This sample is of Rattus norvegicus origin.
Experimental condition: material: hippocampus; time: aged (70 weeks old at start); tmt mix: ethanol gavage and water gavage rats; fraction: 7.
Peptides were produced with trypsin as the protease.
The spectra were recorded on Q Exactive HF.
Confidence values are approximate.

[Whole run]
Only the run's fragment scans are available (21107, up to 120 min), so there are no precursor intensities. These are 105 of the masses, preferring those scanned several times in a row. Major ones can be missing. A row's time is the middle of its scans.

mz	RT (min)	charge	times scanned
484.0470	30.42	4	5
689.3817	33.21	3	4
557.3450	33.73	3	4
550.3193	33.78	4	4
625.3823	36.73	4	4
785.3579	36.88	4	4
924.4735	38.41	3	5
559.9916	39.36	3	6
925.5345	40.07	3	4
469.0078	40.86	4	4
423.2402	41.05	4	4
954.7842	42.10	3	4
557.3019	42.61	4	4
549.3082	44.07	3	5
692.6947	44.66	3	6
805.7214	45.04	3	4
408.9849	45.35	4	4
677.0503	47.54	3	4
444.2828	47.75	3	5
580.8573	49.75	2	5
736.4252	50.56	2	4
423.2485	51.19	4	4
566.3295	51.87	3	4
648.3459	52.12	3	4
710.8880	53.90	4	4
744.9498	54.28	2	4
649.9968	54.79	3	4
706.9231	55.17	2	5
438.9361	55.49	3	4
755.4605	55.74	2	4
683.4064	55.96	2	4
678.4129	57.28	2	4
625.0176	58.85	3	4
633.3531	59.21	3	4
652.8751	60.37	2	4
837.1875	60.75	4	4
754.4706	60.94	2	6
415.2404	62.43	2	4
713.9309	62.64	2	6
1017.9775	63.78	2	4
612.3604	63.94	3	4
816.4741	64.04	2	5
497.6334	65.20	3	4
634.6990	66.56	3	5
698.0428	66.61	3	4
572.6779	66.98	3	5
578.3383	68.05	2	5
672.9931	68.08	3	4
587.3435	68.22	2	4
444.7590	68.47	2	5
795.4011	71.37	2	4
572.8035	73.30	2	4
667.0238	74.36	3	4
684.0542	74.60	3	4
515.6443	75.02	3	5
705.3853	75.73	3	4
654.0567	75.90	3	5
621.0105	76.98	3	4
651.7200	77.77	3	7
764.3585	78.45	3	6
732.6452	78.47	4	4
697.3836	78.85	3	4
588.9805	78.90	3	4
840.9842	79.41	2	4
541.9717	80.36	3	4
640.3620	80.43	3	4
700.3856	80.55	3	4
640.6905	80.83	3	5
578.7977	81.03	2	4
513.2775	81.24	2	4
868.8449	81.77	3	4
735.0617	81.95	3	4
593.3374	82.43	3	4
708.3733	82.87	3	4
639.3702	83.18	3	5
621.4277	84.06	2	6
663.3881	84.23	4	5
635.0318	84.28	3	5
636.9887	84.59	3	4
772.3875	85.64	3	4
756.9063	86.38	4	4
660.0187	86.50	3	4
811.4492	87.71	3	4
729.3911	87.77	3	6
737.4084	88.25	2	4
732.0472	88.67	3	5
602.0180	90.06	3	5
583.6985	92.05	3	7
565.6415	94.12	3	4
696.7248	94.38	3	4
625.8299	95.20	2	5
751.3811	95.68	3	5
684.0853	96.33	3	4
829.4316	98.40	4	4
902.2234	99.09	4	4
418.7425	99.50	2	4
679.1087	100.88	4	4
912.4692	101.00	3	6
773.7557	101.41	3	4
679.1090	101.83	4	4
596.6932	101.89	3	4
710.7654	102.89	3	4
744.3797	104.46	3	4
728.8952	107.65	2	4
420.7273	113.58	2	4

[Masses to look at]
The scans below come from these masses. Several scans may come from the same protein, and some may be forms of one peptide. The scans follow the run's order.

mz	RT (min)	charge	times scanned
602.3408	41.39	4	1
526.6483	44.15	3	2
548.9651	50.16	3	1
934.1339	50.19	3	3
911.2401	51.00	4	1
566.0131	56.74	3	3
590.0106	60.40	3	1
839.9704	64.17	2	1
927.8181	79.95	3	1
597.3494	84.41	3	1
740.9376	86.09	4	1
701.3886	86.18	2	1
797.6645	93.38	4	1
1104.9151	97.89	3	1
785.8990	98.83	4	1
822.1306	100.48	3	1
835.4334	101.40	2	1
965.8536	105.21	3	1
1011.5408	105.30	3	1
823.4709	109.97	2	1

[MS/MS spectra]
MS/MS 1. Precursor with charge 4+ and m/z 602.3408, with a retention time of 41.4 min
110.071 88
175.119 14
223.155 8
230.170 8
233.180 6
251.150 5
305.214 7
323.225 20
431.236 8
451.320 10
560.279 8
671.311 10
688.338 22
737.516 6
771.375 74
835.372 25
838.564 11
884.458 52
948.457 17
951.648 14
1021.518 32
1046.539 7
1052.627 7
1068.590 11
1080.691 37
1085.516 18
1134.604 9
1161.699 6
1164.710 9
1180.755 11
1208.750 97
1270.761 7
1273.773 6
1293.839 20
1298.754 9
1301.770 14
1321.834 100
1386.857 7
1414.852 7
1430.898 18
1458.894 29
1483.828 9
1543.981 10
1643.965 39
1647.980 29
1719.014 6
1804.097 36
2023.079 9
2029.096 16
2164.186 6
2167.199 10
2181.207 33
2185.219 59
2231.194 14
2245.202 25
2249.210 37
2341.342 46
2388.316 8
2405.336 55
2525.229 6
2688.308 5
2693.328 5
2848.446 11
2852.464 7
Likeliest peptide: [+304.2071]-TK[+304.2071]LEQLHIM[+15.9949]QEQQR, probability 99%
Labelled peaks: 110.071 is immonium H | 175.119 is y1 | 305.214 is cleaved tag | 431.236 is y3 | 560.279 is y4 | 671.311 is y5-NH3 | 688.338 is y5 | 771.375 is y6-CH4SO | 835.372 is y6 | 838.564 is b2 | 884.458 is y7-CH4SO | 948.457 is y7 | 951.648 is b3 | 1021.518 is y8-CH4SO | 1080.691 is b4 | 1085.516 is y8 | 1134.604 is y9-CH4SO | 1180.755 is a5 | 1208.750 is b5 | 1293.839 is a6 | 1321.834 is b6 | 1430.898 is a7 | 1458.894 is b7 | 1719.014 is b9

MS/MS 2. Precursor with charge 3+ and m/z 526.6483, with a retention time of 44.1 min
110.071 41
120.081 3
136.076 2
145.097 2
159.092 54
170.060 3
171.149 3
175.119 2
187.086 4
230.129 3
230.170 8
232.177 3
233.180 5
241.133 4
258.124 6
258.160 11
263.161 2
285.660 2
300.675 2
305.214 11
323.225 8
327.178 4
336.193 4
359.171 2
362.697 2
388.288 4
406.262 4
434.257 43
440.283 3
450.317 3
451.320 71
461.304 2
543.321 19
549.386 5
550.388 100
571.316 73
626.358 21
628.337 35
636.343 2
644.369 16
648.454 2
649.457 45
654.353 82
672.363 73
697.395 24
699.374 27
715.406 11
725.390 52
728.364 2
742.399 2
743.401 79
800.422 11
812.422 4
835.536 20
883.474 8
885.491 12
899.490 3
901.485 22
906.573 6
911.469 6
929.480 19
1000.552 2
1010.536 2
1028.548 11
Likeliest peptide: [+304.2071]-EHTAWVVK[+304.2071], probability 99%
Labelled peaks: 110.071 is immonium H | 159.092 is immonium W | 230.129 is AW-CO internal | 258.124 is AW internal | 305.214 is cleaved tag | 359.171 is TAW internal | 406.262 is a1 | 434.257 is b1 | 451.320 is y1 | 543.321 is a2 | 550.388 is y2 | 571.316 is b2 | 644.369 is a3 | 649.457 is y3 | 654.353 is b3-H2O | 672.363 is b3 | 715.406 is a4 | 725.390 is b4-H2O | 743.401 is b4 | 835.536 is y4 | 901.485 is a5 | 906.573 is y5 | 911.469 is b5-H2O | 929.480 is b5 | 1000.552 is a6 | 1010.536 is b6-H2O | 1028.548 is b6

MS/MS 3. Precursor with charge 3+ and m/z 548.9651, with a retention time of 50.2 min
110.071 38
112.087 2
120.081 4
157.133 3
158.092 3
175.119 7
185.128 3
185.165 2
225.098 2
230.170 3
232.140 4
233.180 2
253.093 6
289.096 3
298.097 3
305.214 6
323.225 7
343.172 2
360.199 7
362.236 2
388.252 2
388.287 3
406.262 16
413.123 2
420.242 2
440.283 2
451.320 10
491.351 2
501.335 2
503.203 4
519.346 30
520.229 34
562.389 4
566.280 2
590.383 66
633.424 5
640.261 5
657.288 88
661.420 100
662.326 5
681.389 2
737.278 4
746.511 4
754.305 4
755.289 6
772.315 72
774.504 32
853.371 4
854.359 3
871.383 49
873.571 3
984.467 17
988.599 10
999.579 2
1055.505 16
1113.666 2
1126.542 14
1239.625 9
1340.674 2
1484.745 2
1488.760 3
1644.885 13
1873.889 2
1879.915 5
Likeliest peptide: [+304.2071]-TLAALVDHC[+57.0215]QGR, probability 99%
Labelled peaks: 110.071 is immonium H | 112.087 is immonium R-NH3 | 157.133 is LA-CO internal | 158.092 is y1-NH3 | 175.119 is y1 | 185.128 is LA internal | 225.098 is DH-CO internal | 232.140 is y2 | 253.093 is DH internal | 289.096 is C[+57.0215]Q internal | 298.097 is HC[+57.0215] internal | 305.214 is cleaved tag | 343.172 is y3-NH3 | 360.199 is y3 | 406.262 is b1 | 413.123 is DHC[+57.0215] internal | 491.351 is a2 | 501.335 is b2-H2O | 503.203 is y4-NH3 | 519.346 is b2 | 520.229 is y4 | 562.389 is a3 | 590.383 is b3 | 633.424 is a4 | 640.261 is y5-NH3 | 657.288 is y5 | 661.420 is b4 | 746.511 is a5 | 754.305 is y6-H2O | 755.289 is y6-NH3 | 772.315 is y6 | 774.504 is b5 | 853.371 is y7-H2O | 854.359 is y7-NH3 | 871.383 is y7 | 873.571 is b6 | 984.467 is y8 | 988.599 is b7 | 1055.505 is y9 | 1126.542 is y10 | 1239.625 is y11 | 1644.885 is precursor

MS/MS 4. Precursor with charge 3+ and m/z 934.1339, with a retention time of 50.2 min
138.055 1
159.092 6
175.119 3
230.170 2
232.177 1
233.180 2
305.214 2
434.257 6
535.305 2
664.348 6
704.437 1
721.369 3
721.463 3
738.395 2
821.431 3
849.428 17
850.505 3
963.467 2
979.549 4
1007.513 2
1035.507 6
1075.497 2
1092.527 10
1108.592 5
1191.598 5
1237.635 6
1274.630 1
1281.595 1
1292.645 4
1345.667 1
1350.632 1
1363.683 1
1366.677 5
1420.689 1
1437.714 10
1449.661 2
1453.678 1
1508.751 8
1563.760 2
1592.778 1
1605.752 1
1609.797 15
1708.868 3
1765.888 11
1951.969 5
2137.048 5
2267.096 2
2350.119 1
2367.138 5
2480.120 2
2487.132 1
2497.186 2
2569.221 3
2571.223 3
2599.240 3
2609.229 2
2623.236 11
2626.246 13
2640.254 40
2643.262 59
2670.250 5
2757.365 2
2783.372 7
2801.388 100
Likeliest peptide: [+304.2071]-ETEGQWGVTAAEEEEENK[+304.2071]R, probability 99%
Labelled peaks: 159.092 is immonium W | 175.119 is y1 | 305.214 is cleaved tag | 434.257 is b1 | 535.305 is b2 | 664.348 is b3 | 704.437 is y3-NH3 | 721.369 is b4 | 721.463 is y3 | 821.431 is a5 | 849.428 is b5 | 850.505 is y4 | 979.549 is y5 | 1007.513 is a6 | 1035.507 is b6 | 1075.497 is b7-NH3 | 1092.527 is b7 | 1108.592 is y6 | 1191.598 is b8 | 1237.635 is y7 | 1274.630 is b9-H2O | 1292.645 is b9 | 1345.667 is b10-H2O | 1363.683 is b10 | 1366.677 is y8 | 1420.689 is y9-NH3 | 1437.714 is y9 | 1508.751 is y10 | 1563.760 is b12 | 1592.778 is y11-NH3 | 1609.797 is y11 | 1708.868 is y12 | 1765.888 is y13 | 1951.969 is y14 | 2137.048 is y16 | 2350.119 is y18-NH3 | 2367.138 is y18 | 2609.229 is b18-NH3

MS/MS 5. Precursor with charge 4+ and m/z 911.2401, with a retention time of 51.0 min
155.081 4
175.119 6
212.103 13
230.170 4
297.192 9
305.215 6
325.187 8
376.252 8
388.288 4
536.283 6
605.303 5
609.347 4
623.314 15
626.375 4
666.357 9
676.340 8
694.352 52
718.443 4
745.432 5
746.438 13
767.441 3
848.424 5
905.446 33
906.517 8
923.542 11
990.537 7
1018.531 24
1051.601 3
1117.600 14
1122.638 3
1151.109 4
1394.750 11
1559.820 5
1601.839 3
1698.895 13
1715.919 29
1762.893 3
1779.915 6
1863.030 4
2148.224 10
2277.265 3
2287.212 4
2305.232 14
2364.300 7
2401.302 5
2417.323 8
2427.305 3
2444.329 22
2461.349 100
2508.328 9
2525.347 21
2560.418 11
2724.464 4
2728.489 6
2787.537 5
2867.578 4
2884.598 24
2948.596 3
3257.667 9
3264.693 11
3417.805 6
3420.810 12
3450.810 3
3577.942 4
Likeliest peptide: [+304.2071]-AC[+57.0215]SAPGGLVPSEK[+304.2071]PPTM[+15.9949]SQAQPSIPRPTR, probability 99%
Labelled peaks: 155.081 is PG internal | 175.119 is y1 | 212.103 is PGG internal | 305.215 is cleaved tag | 325.187 is PGGL internal | 376.252 is b1 | 536.283 is b2 | 605.303 is b3-H2O | 609.347 is y5-NH3 | 623.314 is b3 | 626.375 is y5 | 666.357 is a4 | 676.340 is b4-H2O | 694.352 is b4 | 746.438 is PSEK[+304.2071] internal | 848.424 is b6 | 905.446 is b7 | 906.517 is y8-NH3 | 923.542 is y8 | 990.537 is a8 | 1018.531 is b8 | 1051.601 is y9 | 1117.600 is b9 | 1122.638 is y10 | 1715.919 is y16-CH4SO | 1762.893 is y16-NH3 | 1779.915 is y16 | 1863.030 is b13 | 2148.224 is y17-CH4SO | 2277.265 is y18-CH4SO | 2287.212 is b17-H2O | 2305.232 is b17 | 2364.300 is y19-CH4SO | 2461.349 is y20-CH4SO | 2508.328 is y20-NH3 | 2525.347 is y20 | 2560.418 is y21-CH4SO | 2787.537 is y24-CH4SO | 2884.598 is y25-CH4SO | 2948.596 is y25 | 3450.810 is b28-NH3

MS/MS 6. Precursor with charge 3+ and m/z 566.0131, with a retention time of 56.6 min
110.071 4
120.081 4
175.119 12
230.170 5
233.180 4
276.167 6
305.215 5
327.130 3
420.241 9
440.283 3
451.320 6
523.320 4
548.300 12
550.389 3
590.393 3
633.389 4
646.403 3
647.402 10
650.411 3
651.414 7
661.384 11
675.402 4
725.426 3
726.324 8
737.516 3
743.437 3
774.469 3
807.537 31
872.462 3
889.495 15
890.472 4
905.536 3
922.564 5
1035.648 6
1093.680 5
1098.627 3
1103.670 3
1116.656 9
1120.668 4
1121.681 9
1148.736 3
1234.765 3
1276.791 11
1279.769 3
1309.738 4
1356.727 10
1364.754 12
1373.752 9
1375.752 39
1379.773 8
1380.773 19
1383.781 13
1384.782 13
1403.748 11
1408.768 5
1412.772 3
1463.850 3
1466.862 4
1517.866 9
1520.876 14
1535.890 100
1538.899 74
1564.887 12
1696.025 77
Likeliest peptide: [+304.2071]-DQIIDSLK[+304.2071]R, probability 99%
Labelled peaks: 175.119 is y1 | 305.215 is cleaved tag | 420.241 is b1 | 548.300 is b2 | 590.393 is y2-NH3 | 633.389 is a3 | 661.384 is b3 | 774.469 is b4 | 807.537 is y4 | 872.462 is b5-NH3 | 889.495 is b5 | 905.536 is y5-NH3 | 922.564 is y5 | 1035.648 is y6 | 1148.736 is y7 | 1276.791 is y8 | 1696.025 is precursor

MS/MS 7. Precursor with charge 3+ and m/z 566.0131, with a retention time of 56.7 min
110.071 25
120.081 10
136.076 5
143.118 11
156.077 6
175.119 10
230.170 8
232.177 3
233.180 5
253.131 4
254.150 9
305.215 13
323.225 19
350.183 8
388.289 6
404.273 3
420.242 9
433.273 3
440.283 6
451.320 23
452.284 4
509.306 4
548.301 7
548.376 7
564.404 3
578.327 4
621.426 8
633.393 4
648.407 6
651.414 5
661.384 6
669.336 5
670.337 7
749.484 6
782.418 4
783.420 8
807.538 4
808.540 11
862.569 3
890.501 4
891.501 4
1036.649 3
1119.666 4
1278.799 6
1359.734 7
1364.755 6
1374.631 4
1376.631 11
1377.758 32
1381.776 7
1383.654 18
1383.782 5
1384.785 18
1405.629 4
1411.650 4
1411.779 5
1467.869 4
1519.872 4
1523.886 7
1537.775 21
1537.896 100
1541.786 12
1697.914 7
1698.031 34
The same precursor as scan 6 and at about the same time. Shared peaks include scan 6's b1, b2, b3, y1 and y4.
Likeliest peptide: [+304.2071]-DQIIDSLK[+304.2071]R, probability 90%
Labelled peaks: 175.119 is y1 | 305.215 is cleaved tag | 404.273 is y4²⁺ | 420.242 is b1 | 548.301 is b2 | 633.393 is a3 | 661.384 is b3 | 807.538 is y4

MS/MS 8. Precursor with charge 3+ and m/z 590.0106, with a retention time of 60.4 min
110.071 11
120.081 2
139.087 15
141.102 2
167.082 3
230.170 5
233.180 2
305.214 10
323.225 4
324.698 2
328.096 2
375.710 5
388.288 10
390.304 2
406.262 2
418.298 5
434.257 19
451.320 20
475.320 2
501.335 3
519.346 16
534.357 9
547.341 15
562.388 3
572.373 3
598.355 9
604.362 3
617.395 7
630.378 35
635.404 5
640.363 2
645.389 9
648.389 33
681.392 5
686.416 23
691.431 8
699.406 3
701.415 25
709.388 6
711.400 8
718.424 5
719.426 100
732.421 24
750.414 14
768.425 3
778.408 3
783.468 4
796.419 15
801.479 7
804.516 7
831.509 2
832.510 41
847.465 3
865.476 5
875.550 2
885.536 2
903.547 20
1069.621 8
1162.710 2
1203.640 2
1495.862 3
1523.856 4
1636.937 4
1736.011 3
Likeliest peptide: [+304.2071]-EITALAPS[-18.0106]TM[+15.9949]K[+304.2071], probability 55%; [+304.2071]-EITALAPST[-18.0106]M[+15.9949]K[+304.2071], probability 30%
Too few site-determining ions to place the modification firmly.
Labelled peaks, assuming the first: 139.087 is PS[-18.0106]-CO internal | 167.082 is PS[-18.0106] internal | 305.214 is cleaved tag | 375.710 is y4-H2O²⁺ | 406.262 is a1 | 434.257 is b1 | 451.320 is y1 | 519.346 is a2 | 534.357 is y2-CH4SO | 547.341 is b2 | 598.355 is y2 | 630.378 is b3-H2O | 635.404 is y3-CH4SO | 648.389 is b3 | 681.392 is y3-H2O | 691.431 is a4 | 699.406 is y3 | 701.415 is b4-H2O | 719.426 is b4 | 750.414 is y4-H2O | 768.425 is y4 | 801.479 is y5-CH4SO | 804.516 is a5 | 832.510 is b5 | 847.465 is y5-H2O | 865.476 is y5 | 875.550 is a6 | 885.536 is b6-H2O | 903.547 is b6 | 1069.621 is b8

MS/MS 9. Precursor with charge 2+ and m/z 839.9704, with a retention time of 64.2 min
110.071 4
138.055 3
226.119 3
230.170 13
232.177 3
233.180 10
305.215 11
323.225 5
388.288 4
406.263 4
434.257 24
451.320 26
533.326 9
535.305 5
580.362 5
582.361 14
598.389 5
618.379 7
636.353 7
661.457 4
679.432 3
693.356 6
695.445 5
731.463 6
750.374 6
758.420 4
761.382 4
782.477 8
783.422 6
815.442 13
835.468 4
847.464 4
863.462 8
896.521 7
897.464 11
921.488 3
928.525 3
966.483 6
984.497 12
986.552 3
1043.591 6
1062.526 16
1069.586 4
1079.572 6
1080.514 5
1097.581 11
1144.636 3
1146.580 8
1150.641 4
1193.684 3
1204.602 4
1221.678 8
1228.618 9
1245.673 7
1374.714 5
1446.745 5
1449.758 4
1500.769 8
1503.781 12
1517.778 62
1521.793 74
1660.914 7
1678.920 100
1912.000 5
Likeliest peptide: [+304.2071]-ETTFNSIMK[+304.2071], probability 99%
Labelled peaks: 305.215 is cleaved tag | 406.263 is a1 | 434.257 is b1 | 451.320 is y1 | 535.305 is b2 | 582.361 is y2 | 636.353 is b3 | 695.445 is y3 | 782.477 is y4 | 783.422 is b4 | 896.521 is y5 | 897.464 is b5 | 966.483 is b6-H2O | 984.497 is b6 | 1043.591 is y6 | 1069.586 is a7 | 1079.572 is b7-H2O | 1097.581 is b7 | 1144.636 is y7 | 1228.618 is b8 | 1245.673 is y8

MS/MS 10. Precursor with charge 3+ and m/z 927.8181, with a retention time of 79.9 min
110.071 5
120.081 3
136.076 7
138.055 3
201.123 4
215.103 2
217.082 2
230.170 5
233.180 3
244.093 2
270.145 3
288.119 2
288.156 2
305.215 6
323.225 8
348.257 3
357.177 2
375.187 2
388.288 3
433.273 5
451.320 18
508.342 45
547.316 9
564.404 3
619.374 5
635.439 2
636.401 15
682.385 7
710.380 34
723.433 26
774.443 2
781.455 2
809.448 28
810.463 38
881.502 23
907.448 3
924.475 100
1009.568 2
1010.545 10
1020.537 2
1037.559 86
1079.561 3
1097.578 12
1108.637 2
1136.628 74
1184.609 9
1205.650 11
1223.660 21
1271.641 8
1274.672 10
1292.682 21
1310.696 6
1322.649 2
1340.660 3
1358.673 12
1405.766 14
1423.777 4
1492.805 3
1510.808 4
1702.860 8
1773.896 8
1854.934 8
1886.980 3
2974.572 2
Likeliest peptide: [+304.2071]-QNYVDLVSSLSSSSEASSQGK[+304.2071], probability 99%
Labelled peaks: 136.076 is immonium Y | 201.123 is SL internal | 215.103 is VD internal | 217.082 is SE internal | 270.145 is SSL-H2O internal | 288.119 is SEA internal | 288.156 is SSL internal | 305.215 is cleaved tag | 375.187 is SSLS internal | 433.273 is b1 | 451.320 is y1 | 508.342 is y2 | 547.316 is b2 | 619.374 is y3-NH3 | 636.401 is y3 | 682.385 is a3 | 710.380 is b3 | 723.433 is y4 | 781.455 is a4 | 809.448 is b4 | 810.463 is y5 | 881.502 is y6 | 907.448 is b5-NH3 | 924.475 is b5 | 1009.568 is a6 | 1010.545 is y7 | 1020.537 is b6-NH3 | 1037.559 is b6 | 1079.561 is y8-H2O | 1097.578 is y8 | 1108.637 is a7 | 1136.628 is b7 | 1184.609 is y9 | 1205.650 is b8-H2O | 1223.660 is b8 | 1271.641 is y10 | 1292.682 is b9-H2O | 1310.696 is b9 | 1340.660 is y11-H2O | 1358.673 is y11 | 1405.766 is b10-H2O | 1423.777 is b10 | 1492.805 is b11-H2O | 1510.808 is b11

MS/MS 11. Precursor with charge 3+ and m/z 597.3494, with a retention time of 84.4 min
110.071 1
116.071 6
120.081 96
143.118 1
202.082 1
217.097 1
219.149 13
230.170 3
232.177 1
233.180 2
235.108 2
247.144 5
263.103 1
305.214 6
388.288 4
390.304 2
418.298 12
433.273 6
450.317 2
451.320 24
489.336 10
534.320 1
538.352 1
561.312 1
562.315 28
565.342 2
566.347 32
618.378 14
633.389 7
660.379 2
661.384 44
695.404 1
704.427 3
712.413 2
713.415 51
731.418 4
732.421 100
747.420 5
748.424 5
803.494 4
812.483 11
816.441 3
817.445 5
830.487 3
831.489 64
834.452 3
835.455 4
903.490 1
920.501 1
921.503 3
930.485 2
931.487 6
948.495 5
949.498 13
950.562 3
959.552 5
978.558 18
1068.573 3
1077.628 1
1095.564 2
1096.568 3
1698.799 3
Likeliest peptide: [+304.2071]-QEVAVFVFDK[+304.2071], probability 99%
Labelled peaks: 120.081 is immonium F | 219.149 is VF-CO internal | 235.108 is FD-CO internal | 247.144 is VF internal | 263.103 is FD internal | 305.214 is cleaved tag | 433.273 is b1 | 451.320 is y1 | 534.320 is a2 | 562.315 is b2 | 566.347 is y2 | 633.389 is a3 | 661.384 is b3 | 695.404 is y3-H2O | 704.427 is a4 | 713.415 is y3 | 732.421 is b4 | 803.494 is a5 | 812.483 is y4 | 831.489 is b5 | 950.562 is a6 | 959.552 is y5 | 978.558 is b6 | 1077.628 is b7

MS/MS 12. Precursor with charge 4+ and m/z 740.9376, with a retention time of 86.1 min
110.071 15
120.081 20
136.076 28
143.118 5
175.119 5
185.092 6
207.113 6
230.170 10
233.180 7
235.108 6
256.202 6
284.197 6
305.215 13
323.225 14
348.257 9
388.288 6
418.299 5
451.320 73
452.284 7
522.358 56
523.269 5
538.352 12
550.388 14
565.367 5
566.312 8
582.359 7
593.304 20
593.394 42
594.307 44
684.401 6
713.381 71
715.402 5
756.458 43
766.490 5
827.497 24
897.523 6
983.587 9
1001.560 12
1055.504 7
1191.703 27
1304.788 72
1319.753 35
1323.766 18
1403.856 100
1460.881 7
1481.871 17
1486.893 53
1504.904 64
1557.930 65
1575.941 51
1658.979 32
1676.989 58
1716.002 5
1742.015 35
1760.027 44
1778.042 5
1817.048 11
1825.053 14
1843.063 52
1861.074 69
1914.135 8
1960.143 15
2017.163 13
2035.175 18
Likeliest peptide: [+304.2071]-K[+304.2071]GFSYLVTATTTVGVAYAAK[+304.2071], probability 99%
Labelled peaks: 120.081 is immonium F | 136.076 is immonium Y | 207.113 is FS-CO internal | 235.108 is FS internal | 305.215 is cleaved tag | 451.320 is y1 | 522.358 is y2 | 593.394 is y3 | 684.401 is y11-H2O²⁺ | 756.458 is y4 | 827.497 is y5 | 983.587 is y7 | 1001.560 is y17-H2O²⁺ | 1191.703 is b5 | 1304.788 is b6 | 1403.856 is b7 | 1486.893 is b8-H2O | 1504.904 is b8 | 1557.930 is b9-H2O | 1575.941 is b9 | 1658.979 is b10-H2O | 1676.989 is b10 | 1760.027 is b11-H2O | 1778.042 is b11 | 1861.074 is b12-H2O | 1960.143 is b13-H2O | 2017.163 is b14-H2O | 2035.175 is b14

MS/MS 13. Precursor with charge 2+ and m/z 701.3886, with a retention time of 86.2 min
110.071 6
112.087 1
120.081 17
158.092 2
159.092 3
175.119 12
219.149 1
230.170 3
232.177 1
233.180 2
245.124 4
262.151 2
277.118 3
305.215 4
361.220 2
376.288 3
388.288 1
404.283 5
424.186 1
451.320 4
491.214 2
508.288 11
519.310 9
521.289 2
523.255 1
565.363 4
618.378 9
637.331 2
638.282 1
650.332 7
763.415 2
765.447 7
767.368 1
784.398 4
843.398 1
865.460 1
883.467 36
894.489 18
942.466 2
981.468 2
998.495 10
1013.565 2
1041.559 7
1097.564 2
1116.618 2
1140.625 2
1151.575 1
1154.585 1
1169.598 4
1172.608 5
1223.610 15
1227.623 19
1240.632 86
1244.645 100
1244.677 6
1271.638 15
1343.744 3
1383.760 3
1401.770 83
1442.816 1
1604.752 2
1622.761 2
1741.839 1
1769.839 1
Likeliest peptide: [+304.2071]-VDVFEFVSR, probability 99%
Labelled peaks: 112.087 is immonium R-NH3 | 120.081 is immonium F | 158.092 is y1-NH3 | 175.119 is y1 | 245.124 is y2-NH3 | 262.151 is y2 | 305.215 is cleaved tag | 361.220 is y3 | 376.288 is a1 | 404.283 is b1 | 424.186 is FEF internal | 491.214 is DVFE internal | 508.288 is y4 | 519.310 is b2 | 523.255 is VFEF internal | 618.378 is b3 | 637.331 is y5 | 765.447 is b4 | 767.368 is y6-NH3 | 784.398 is y6 | 865.460 is y7-H2O | 883.467 is y7 | 894.489 is b5 | 981.468 is y8-NH3 | 998.495 is y8 | 1013.565 is a6 | 1041.559 is b6 | 1140.625 is b7 | 1401.770 is precursor

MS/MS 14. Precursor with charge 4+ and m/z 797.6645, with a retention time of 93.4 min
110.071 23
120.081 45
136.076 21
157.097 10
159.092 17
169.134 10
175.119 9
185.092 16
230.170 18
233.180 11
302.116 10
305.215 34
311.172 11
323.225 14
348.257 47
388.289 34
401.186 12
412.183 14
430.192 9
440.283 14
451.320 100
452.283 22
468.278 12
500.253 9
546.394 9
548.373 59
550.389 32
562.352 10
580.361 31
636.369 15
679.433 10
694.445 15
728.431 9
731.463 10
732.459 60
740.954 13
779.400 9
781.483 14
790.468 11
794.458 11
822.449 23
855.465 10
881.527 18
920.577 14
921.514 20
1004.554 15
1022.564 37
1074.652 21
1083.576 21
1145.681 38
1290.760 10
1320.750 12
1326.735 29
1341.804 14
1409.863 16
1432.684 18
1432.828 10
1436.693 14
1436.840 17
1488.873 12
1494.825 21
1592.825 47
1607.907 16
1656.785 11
Likeliest peptide: [+304.2071]-FPSWVTFEDNEVGC[+57.0215]PSPTVPSPK[+304.2071] at M+2, probability 90%
Labelled peaks: 120.081 is immonium F | 159.092 is immonium W | 305.215 is cleaved tag | 451.320 is y1 | 452.283 is b1 | 548.373 is y2 | 636.369 is b3 | 732.459 is y4 | 794.458 is a4 | 822.449 is b4 | 921.514 is b5 | 1004.554 is b6-H2O | 1022.564 is b6 | 1656.785 is b11

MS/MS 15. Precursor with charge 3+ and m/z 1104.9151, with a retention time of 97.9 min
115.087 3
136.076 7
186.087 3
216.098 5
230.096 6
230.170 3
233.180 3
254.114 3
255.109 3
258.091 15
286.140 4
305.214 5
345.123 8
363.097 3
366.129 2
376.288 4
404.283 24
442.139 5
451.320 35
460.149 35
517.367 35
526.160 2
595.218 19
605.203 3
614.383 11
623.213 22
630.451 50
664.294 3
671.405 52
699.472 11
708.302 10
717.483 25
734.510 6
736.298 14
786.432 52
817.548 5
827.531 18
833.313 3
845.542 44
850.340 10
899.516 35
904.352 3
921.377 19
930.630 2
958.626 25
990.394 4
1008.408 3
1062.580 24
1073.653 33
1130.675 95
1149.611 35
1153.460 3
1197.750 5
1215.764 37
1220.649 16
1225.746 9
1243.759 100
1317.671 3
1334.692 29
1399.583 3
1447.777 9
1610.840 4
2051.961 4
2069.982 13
Likeliest peptide: [+304.2071]-VILSQLDGIPC[+57.0215]SDYINASYIDGYK[+304.2071], probability 99%
Labelled peaks: 136.076 is immonium Y | 186.087 is NA internal | 216.098 is SQ internal | 230.096 is PC[+57.0215]-CO internal | 258.091 is PC[+57.0215] internal | 286.140 is LDG internal | 305.214 is cleaved tag | 345.123 is PC[+57.0215]S internal | 363.097 is C[+57.0215]SD internal | 366.129 is SDY internal | 376.288 is a1 | 404.283 is b1 | 451.320 is y1 | 460.149 is PC[+57.0215]SD internal | 517.367 is b2 | 526.160 is C[+57.0215]SDY internal | 614.383 is y2 | 623.213 is PC[+57.0215]SDY internal | 630.451 is b3 | 671.405 is y3 | 699.472 is b4-H2O | 717.483 is b4 | 736.298 is PC[+57.0215]SDYI internal | 786.432 is y4 | 817.548 is a5 | 827.531 is b5-H2O | 845.542 is b5 | 899.516 is y5 | 930.630 is a6 | 958.626 is b6 | 1062.580 is y6 | 1073.653 is b7 | 1130.675 is b8 | 1149.611 is y7 | 1215.764 is a9 | 1220.649 is y8 | 1225.746 is b9-H2O | 1243.759 is b9 | 1317.671 is y9-NH3 | 1334.692 is y9 | 1447.777 is y10 | 1610.840 is y11 | 2051.961 is y15-H2O | 2069.982 is y15

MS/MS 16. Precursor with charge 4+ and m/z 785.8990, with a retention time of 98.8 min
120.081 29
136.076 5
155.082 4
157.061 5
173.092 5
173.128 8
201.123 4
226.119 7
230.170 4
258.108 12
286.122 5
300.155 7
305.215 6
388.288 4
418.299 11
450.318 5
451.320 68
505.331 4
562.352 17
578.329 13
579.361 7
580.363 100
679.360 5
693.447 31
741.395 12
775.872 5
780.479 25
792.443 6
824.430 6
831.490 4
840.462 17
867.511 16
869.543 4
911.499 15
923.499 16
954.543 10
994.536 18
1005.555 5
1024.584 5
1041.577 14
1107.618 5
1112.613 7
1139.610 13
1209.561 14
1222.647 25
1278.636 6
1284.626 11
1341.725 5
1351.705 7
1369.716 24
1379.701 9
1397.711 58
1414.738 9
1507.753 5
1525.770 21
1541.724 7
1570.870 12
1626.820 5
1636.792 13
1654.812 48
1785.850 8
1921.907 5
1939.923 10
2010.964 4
Likeliest peptide: [+304.2071]-LC[+57.0215]YVALDFE[-18.0106]QEMATAASSSSLEK[+304.2071], probability 85%
Labelled peaks: 120.081 is immonium F | 136.076 is immonium Y | 155.082 is AT-H2O internal | 173.092 is AT internal | 173.128 is SL-CO internal | 201.123 is SL internal | 258.108 is QE internal | 300.155 is ALD internal | 305.215 is cleaved tag | 418.299 is b1 | 451.320 is y1 | 562.352 is y2-H2O | 578.329 is b2 | 580.363 is y2 | 693.447 is y3 | 741.395 is b3 | 780.479 is y4 | 840.462 is b4 | 867.511 is y5 | 911.499 is b5 | 954.543 is y6 | 1024.584 is b6 | 1041.577 is y7 | 1112.613 is y8 | 1139.610 is b7 | 1369.716 is a9 | 1379.701 is b9-H2O | 1397.711 is b9 | 1507.753 is b10-H2O | 1525.770 is b10 | 1626.820 is a11 | 1636.792 is b11-H2O | 1654.812 is b11 | 1785.850 is b12 | 1939.923 is b14-H2O | 2010.964 is b15-H2O

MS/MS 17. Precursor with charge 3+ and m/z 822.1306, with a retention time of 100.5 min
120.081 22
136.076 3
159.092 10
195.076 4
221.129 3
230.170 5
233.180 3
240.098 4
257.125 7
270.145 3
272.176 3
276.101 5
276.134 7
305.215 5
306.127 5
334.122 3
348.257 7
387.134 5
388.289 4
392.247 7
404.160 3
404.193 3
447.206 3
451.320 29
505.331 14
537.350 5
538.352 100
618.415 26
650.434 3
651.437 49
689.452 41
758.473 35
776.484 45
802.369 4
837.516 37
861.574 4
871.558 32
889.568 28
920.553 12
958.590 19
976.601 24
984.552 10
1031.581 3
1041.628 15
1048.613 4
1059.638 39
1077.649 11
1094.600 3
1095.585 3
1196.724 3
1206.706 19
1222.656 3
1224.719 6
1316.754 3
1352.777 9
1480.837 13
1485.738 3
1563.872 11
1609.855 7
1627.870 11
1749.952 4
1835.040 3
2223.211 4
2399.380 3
Likeliest peptide: [+304.2071]-SILASLSTFQQM[+15.9949]WISK[+304.2071], probability 99%
Labelled peaks: 120.081 is immonium F | 159.092 is immonium W | 257.125 is QQ internal | 276.101 is QM[+15.9949] internal | 276.134 is FQ internal | 305.215 is cleaved tag | 306.127 is M[+15.9949]W-CO internal | 334.122 is M[+15.9949]W internal | 392.247 is b1 | 404.160 is QQM[+15.9949] internal | 404.193 is FQQ internal | 447.206 is M[+15.9949]WI internal | 451.320 is y1 | 505.331 is b2 | 538.352 is y2 | 618.415 is b3 | 651.437 is y3 | 689.452 is b4 | 758.473 is b5-H2O | 776.484 is b5 | 837.516 is y4 | 861.574 is a6 | 871.558 is b6-H2O | 889.568 is b6 | 920.553 is y5-CH4SO | 958.590 is b7-H2O | 976.601 is b7 | 984.552 is y5 | 1048.613 is y6-CH4SO | 1059.638 is b8-H2O | 1077.649 is b8 | 1094.600 is y6-H2O | 1095.585 is y6-NH3 | 1196.724 is a9 | 1206.706 is b9-H2O | 1222.656 is y7-H2O | 1224.719 is b9 | 1352.777 is b10 | 1480.837 is b11 | 1563.872 is b12-CH4SO | 1609.855 is b12-H2O | 1627.870 is b12 | 1749.952 is b13-CH4SO

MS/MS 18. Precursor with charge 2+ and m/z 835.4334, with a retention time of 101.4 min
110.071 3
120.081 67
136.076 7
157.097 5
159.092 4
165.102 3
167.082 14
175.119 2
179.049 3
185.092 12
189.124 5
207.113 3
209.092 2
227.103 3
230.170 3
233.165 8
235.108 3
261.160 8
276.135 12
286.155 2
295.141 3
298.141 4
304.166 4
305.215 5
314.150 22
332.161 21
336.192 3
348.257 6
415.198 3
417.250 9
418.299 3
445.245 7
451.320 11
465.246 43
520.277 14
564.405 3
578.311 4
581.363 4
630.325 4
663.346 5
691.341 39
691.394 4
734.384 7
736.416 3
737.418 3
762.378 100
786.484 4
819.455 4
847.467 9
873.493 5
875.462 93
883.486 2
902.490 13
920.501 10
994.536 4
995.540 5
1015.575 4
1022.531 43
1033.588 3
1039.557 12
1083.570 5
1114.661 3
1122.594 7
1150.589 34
Likeliest peptide: [+304.2071]-C[+57.0215]PEALFQPSFLG, probability 60%; [+304.2071]-C[+57.0215]PEAIFQPSFLG, probability 35%
I/L variants: identical fragment masses.
Labelled peaks, assuming the first: 120.081 is immonium F | 157.097 is PS-CO internal | 167.082 is PS-H2O internal | 185.092 is PS internal | 189.124 is y2 | 207.113 is SF-CO internal | 209.092 is PE-H2O internal | 227.103 is PE internal | 233.165 is LF-CO internal | 235.108 is SF internal | 261.160 is LF internal | 276.135 is FQ internal | 298.141 is PEA internal | 305.215 is cleaved tag | 314.150 is PSF-H2O internal | 332.161 is PSF internal | 336.192 is y3 | 445.245 is PSFL internal | 465.246 is b1 | 520.277 is y5 | 630.325 is y6-H2O | 663.346 is a3 | 691.341 is b3 | 734.384 is a4 | 762.378 is b4 | 847.467 is a5 | 875.462 is b5 | 994.536 is a6 | 1022.531 is b6 | 1122.594 is a7 | 1150.589 is b7

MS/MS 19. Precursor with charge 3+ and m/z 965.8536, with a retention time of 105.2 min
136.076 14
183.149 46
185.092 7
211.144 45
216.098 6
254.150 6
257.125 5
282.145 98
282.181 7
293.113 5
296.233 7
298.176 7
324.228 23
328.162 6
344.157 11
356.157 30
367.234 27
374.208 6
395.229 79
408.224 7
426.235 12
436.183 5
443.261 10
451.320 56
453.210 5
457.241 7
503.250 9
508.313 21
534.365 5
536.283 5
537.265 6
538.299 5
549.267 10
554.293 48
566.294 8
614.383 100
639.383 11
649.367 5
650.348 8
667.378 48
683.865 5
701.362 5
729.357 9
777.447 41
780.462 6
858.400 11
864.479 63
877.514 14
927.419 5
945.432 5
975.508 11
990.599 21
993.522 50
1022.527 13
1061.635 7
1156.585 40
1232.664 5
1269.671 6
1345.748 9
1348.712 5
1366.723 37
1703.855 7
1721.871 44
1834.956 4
Likeliest peptide: [+42.0106]-AAPLLPLSQQIPSGNPLYESYYK[+304.2071], probability 99%
Labelled peaks: 136.076 is immonium Y | 183.149 is PL-CO internal | 185.092 is b2 | 211.144 is PL internal | 216.098 is SQ internal | 254.150 is a3 | 257.125 is QQ internal | 282.145 is b3 | 282.181 is APL internal | 293.113 is YE internal | 298.176 is PLS internal | 324.228 is PLL internal | 344.157 is SQQ internal | 356.157 is PSGN internal | 367.234 is a4 | 374.208 is PLY internal | 395.229 is b4 | 426.235 is PLSQ internal | 451.320 is y1 | 453.210 is PSGNP internal | 457.241 is LSQQ internal | 503.250 is PLYE internal | 508.313 is b5 | 534.365 is PLLPL internal | 554.293 is PLSQQ internal | 566.294 is PSGNPL internal | 614.383 is y2 | 667.378 is PLSQQI internal | 683.865 is y8²⁺ | 777.447 is y3 | 864.479 is y4 | 975.508 is y5-H2O | 993.522 is y5 | 1156.585 is y6 | 1269.671 is y7 | 1348.712 is y8-H2O | 1366.723 is y8 | 1703.855 is y12-H2O | 1721.871 is y12 | 1834.956 is y13

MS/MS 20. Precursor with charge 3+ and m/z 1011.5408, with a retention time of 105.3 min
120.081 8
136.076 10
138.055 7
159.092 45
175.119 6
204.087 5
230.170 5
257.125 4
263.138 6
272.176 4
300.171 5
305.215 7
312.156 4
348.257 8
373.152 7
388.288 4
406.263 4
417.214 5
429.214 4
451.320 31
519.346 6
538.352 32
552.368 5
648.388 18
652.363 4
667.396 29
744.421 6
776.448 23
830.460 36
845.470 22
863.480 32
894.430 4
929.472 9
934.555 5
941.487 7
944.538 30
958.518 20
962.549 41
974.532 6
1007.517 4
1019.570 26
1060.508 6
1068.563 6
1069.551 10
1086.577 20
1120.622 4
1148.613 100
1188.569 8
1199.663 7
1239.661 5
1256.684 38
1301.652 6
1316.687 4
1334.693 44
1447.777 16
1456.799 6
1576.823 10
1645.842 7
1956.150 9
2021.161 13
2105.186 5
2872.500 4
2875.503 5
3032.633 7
Likeliest peptide: [+304.2071]-TLEQSVGEWLESIGLQQYESK[+304.2071], probability 99%
Labelled peaks: 136.076 is immonium Y | 159.092 is immonium W | 257.125 is QQ internal | 272.176 is WL-CO internal | 300.171 is WL internal | 305.215 is cleaved tag | 373.152 is GEW internal | 406.263 is b1 | 429.214 is EWL internal | 451.320 is y1 | 519.346 is b2 | 538.352 is y2 | 648.388 is b3 | 667.396 is y3 | 776.448 is b4 | 830.460 is y4 | 845.470 is b5-H2O | 863.480 is b5 | 934.555 is a6 | 941.487 is y5-NH3 | 944.538 is b6-H2O | 958.518 is y5 | 962.549 is b6 | 1019.570 is b7 | 1068.563 is y6-H2O | 1069.551 is y6-NH3 | 1086.577 is y6 | 1120.622 is a8 | 1148.613 is b8 | 1199.663 is y7 | 1239.661 is y8-NH3 | 1256.684 is y8 | 1316.687 is b9-H2O | 1334.693 is b9 | 1447.777 is b10 | 1456.799 is y10 | 1576.823 is b11 | 1645.842 is b12-H2O

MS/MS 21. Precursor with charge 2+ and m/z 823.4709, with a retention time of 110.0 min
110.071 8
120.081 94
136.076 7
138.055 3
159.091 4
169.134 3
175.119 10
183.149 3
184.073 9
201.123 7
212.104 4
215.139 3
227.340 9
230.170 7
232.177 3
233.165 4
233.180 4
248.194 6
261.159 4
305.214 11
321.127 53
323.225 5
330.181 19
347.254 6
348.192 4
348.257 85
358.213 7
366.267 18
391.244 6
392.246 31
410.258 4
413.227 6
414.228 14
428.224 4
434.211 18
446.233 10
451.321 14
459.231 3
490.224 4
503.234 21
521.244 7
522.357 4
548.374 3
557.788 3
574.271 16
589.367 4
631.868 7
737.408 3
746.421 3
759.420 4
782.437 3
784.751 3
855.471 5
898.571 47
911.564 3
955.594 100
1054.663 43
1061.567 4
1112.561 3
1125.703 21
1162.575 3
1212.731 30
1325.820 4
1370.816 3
Likeliest peptide: [+42.0106]-MFLSAVGPVLTSLLR, probability 99%
Labelled peaks: 120.081 is immonium F | 175.119 is y1 | 201.123 is LS internal | 215.139 is LT internal | 233.165 is FL-CO internal | 261.159 is FL internal | 321.127 is b2 | 330.181 is FLS-H2O internal | 348.192 is FLS internal | 434.211 is b3 | 503.234 is b4-H2O | 521.244 is b4 | 574.271 is b5-H2O | 589.367 is y5 | 898.571 is y8 | 955.594 is y9 | 1054.663 is y10 | 1125.703 is y11 | 1212.731 is y12 | 1325.820 is y13

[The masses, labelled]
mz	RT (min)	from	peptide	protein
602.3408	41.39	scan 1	[+304.2071]-TK[+304.2071]LEQLHIM[+15.9949]QEQQR	Scyl2
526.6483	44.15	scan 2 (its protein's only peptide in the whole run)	[+304.2071]-EHTAWVVK[+304.2071]	Rptor (rests on one peptide)
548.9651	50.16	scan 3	[+304.2071]-TLAALVDHC[+57.0215]QGR	Tubgcp3
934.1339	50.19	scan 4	[+304.2071]-ETEGQWGVTAAEEEEENK[+304.2071]R	Tubgcp3
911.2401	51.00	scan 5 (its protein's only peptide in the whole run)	[+304.2071]-AC[+57.0215]SAPGGLVPSEK[+304.2071]PPTM[+15.9949]SQAQPSIPRPTR	C2cd2l (rests on one peptide)
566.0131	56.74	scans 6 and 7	[+304.2071]-DQIIDSLK[+304.2071]R	Scyl2
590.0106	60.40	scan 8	[+304.2071]-EITALAPS[-18.0106]TM[+15.9949]K[+304.2071] (site uncertain)	Actb (or a close relative)
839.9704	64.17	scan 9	[+304.2071]-ETTFNSIMK[+304.2071]	Actb (or a close relative)
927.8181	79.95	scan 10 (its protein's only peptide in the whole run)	[+304.2071]-QNYVDLVSSLSSSSEASSQGK[+304.2071]	Eci2 (rests on one peptide)
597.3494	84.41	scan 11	[+304.2071]-QEVAVFVFDK[+304.2071]	Scyl2
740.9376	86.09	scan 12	[+304.2071]-K[+304.2071]GFSYLVTATTTVGVAYAAK[+304.2071]	Uqcrfs1
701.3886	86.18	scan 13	[+304.2071]-VDVFEFVSR	Ptpre
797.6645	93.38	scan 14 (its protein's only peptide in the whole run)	[+304.2071]-FPSWVTFEDNEVGC[+57.0215]PSPTVPSPK[+304.2071] at M+2	Ston2 (rests on one peptide)
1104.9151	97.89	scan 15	[+304.2071]-VILSQLDGIPC[+57.0215]SDYINASYIDGYK[+304.2071]	Ptpre
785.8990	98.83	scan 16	[+304.2071]-LC[+57.0215]YVALDFE[-18.0106]QEMATAASSSSLEK[+304.2071]	Actb (or a close relative)
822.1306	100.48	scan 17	[+304.2071]-SILASLSTFQQM[+15.9949]WISK[+304.2071]	Actb (or a close relative)
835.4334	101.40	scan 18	[+304.2071]-C[+57.0215]PEALFQPSFLG (I or L uncertain)	Actb (or a close relative)
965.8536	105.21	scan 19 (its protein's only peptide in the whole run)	[+42.0106]-AAPLLPLSQQIPSGNPLYESYYK[+304.2071]	Eps15l1 (rests on one peptide)
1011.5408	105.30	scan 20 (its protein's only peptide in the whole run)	[+304.2071]-TLEQSVGEWLESIGLQQYESK[+304.2071]	Anks1a (rests on one peptide)
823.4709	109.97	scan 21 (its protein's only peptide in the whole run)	[+42.0106]-MFLSAVGPVLTSLLR	Aldh9a1 (rests on one peptide)

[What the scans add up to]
- Scans 1, 6, 7 and 11: 3 peptides of SCY1-like protein 2 (Scyl2, A0A0G2JVC2). These scans cover residues 59-68, 80-88 and 612-625 of its 934 residues.
- Scans 3 and 4: 2 peptides of Tubulin gamma complex component 3 (Tubgcp3, A0A8I6GLP6). These scans cover residues 408-419 and 842-860 of its 935 residues.
- Scans 8, 9, 16, 17 and 18: 5 peptides of Actin, cytoplasmic 1 (Actb, P60711). These scans cover residues 216-238, 257-268, 276-284, 316-326 and 344-359 of its 375 residues. Each could also come from a close relative.
- Scans 13 and 15: 2 peptides of Receptor-type tyrosine-protein phosphatase epsilon (Ptpre, B2GV87). These scans cover residues 175-198 and 360-368 of its 699 residues.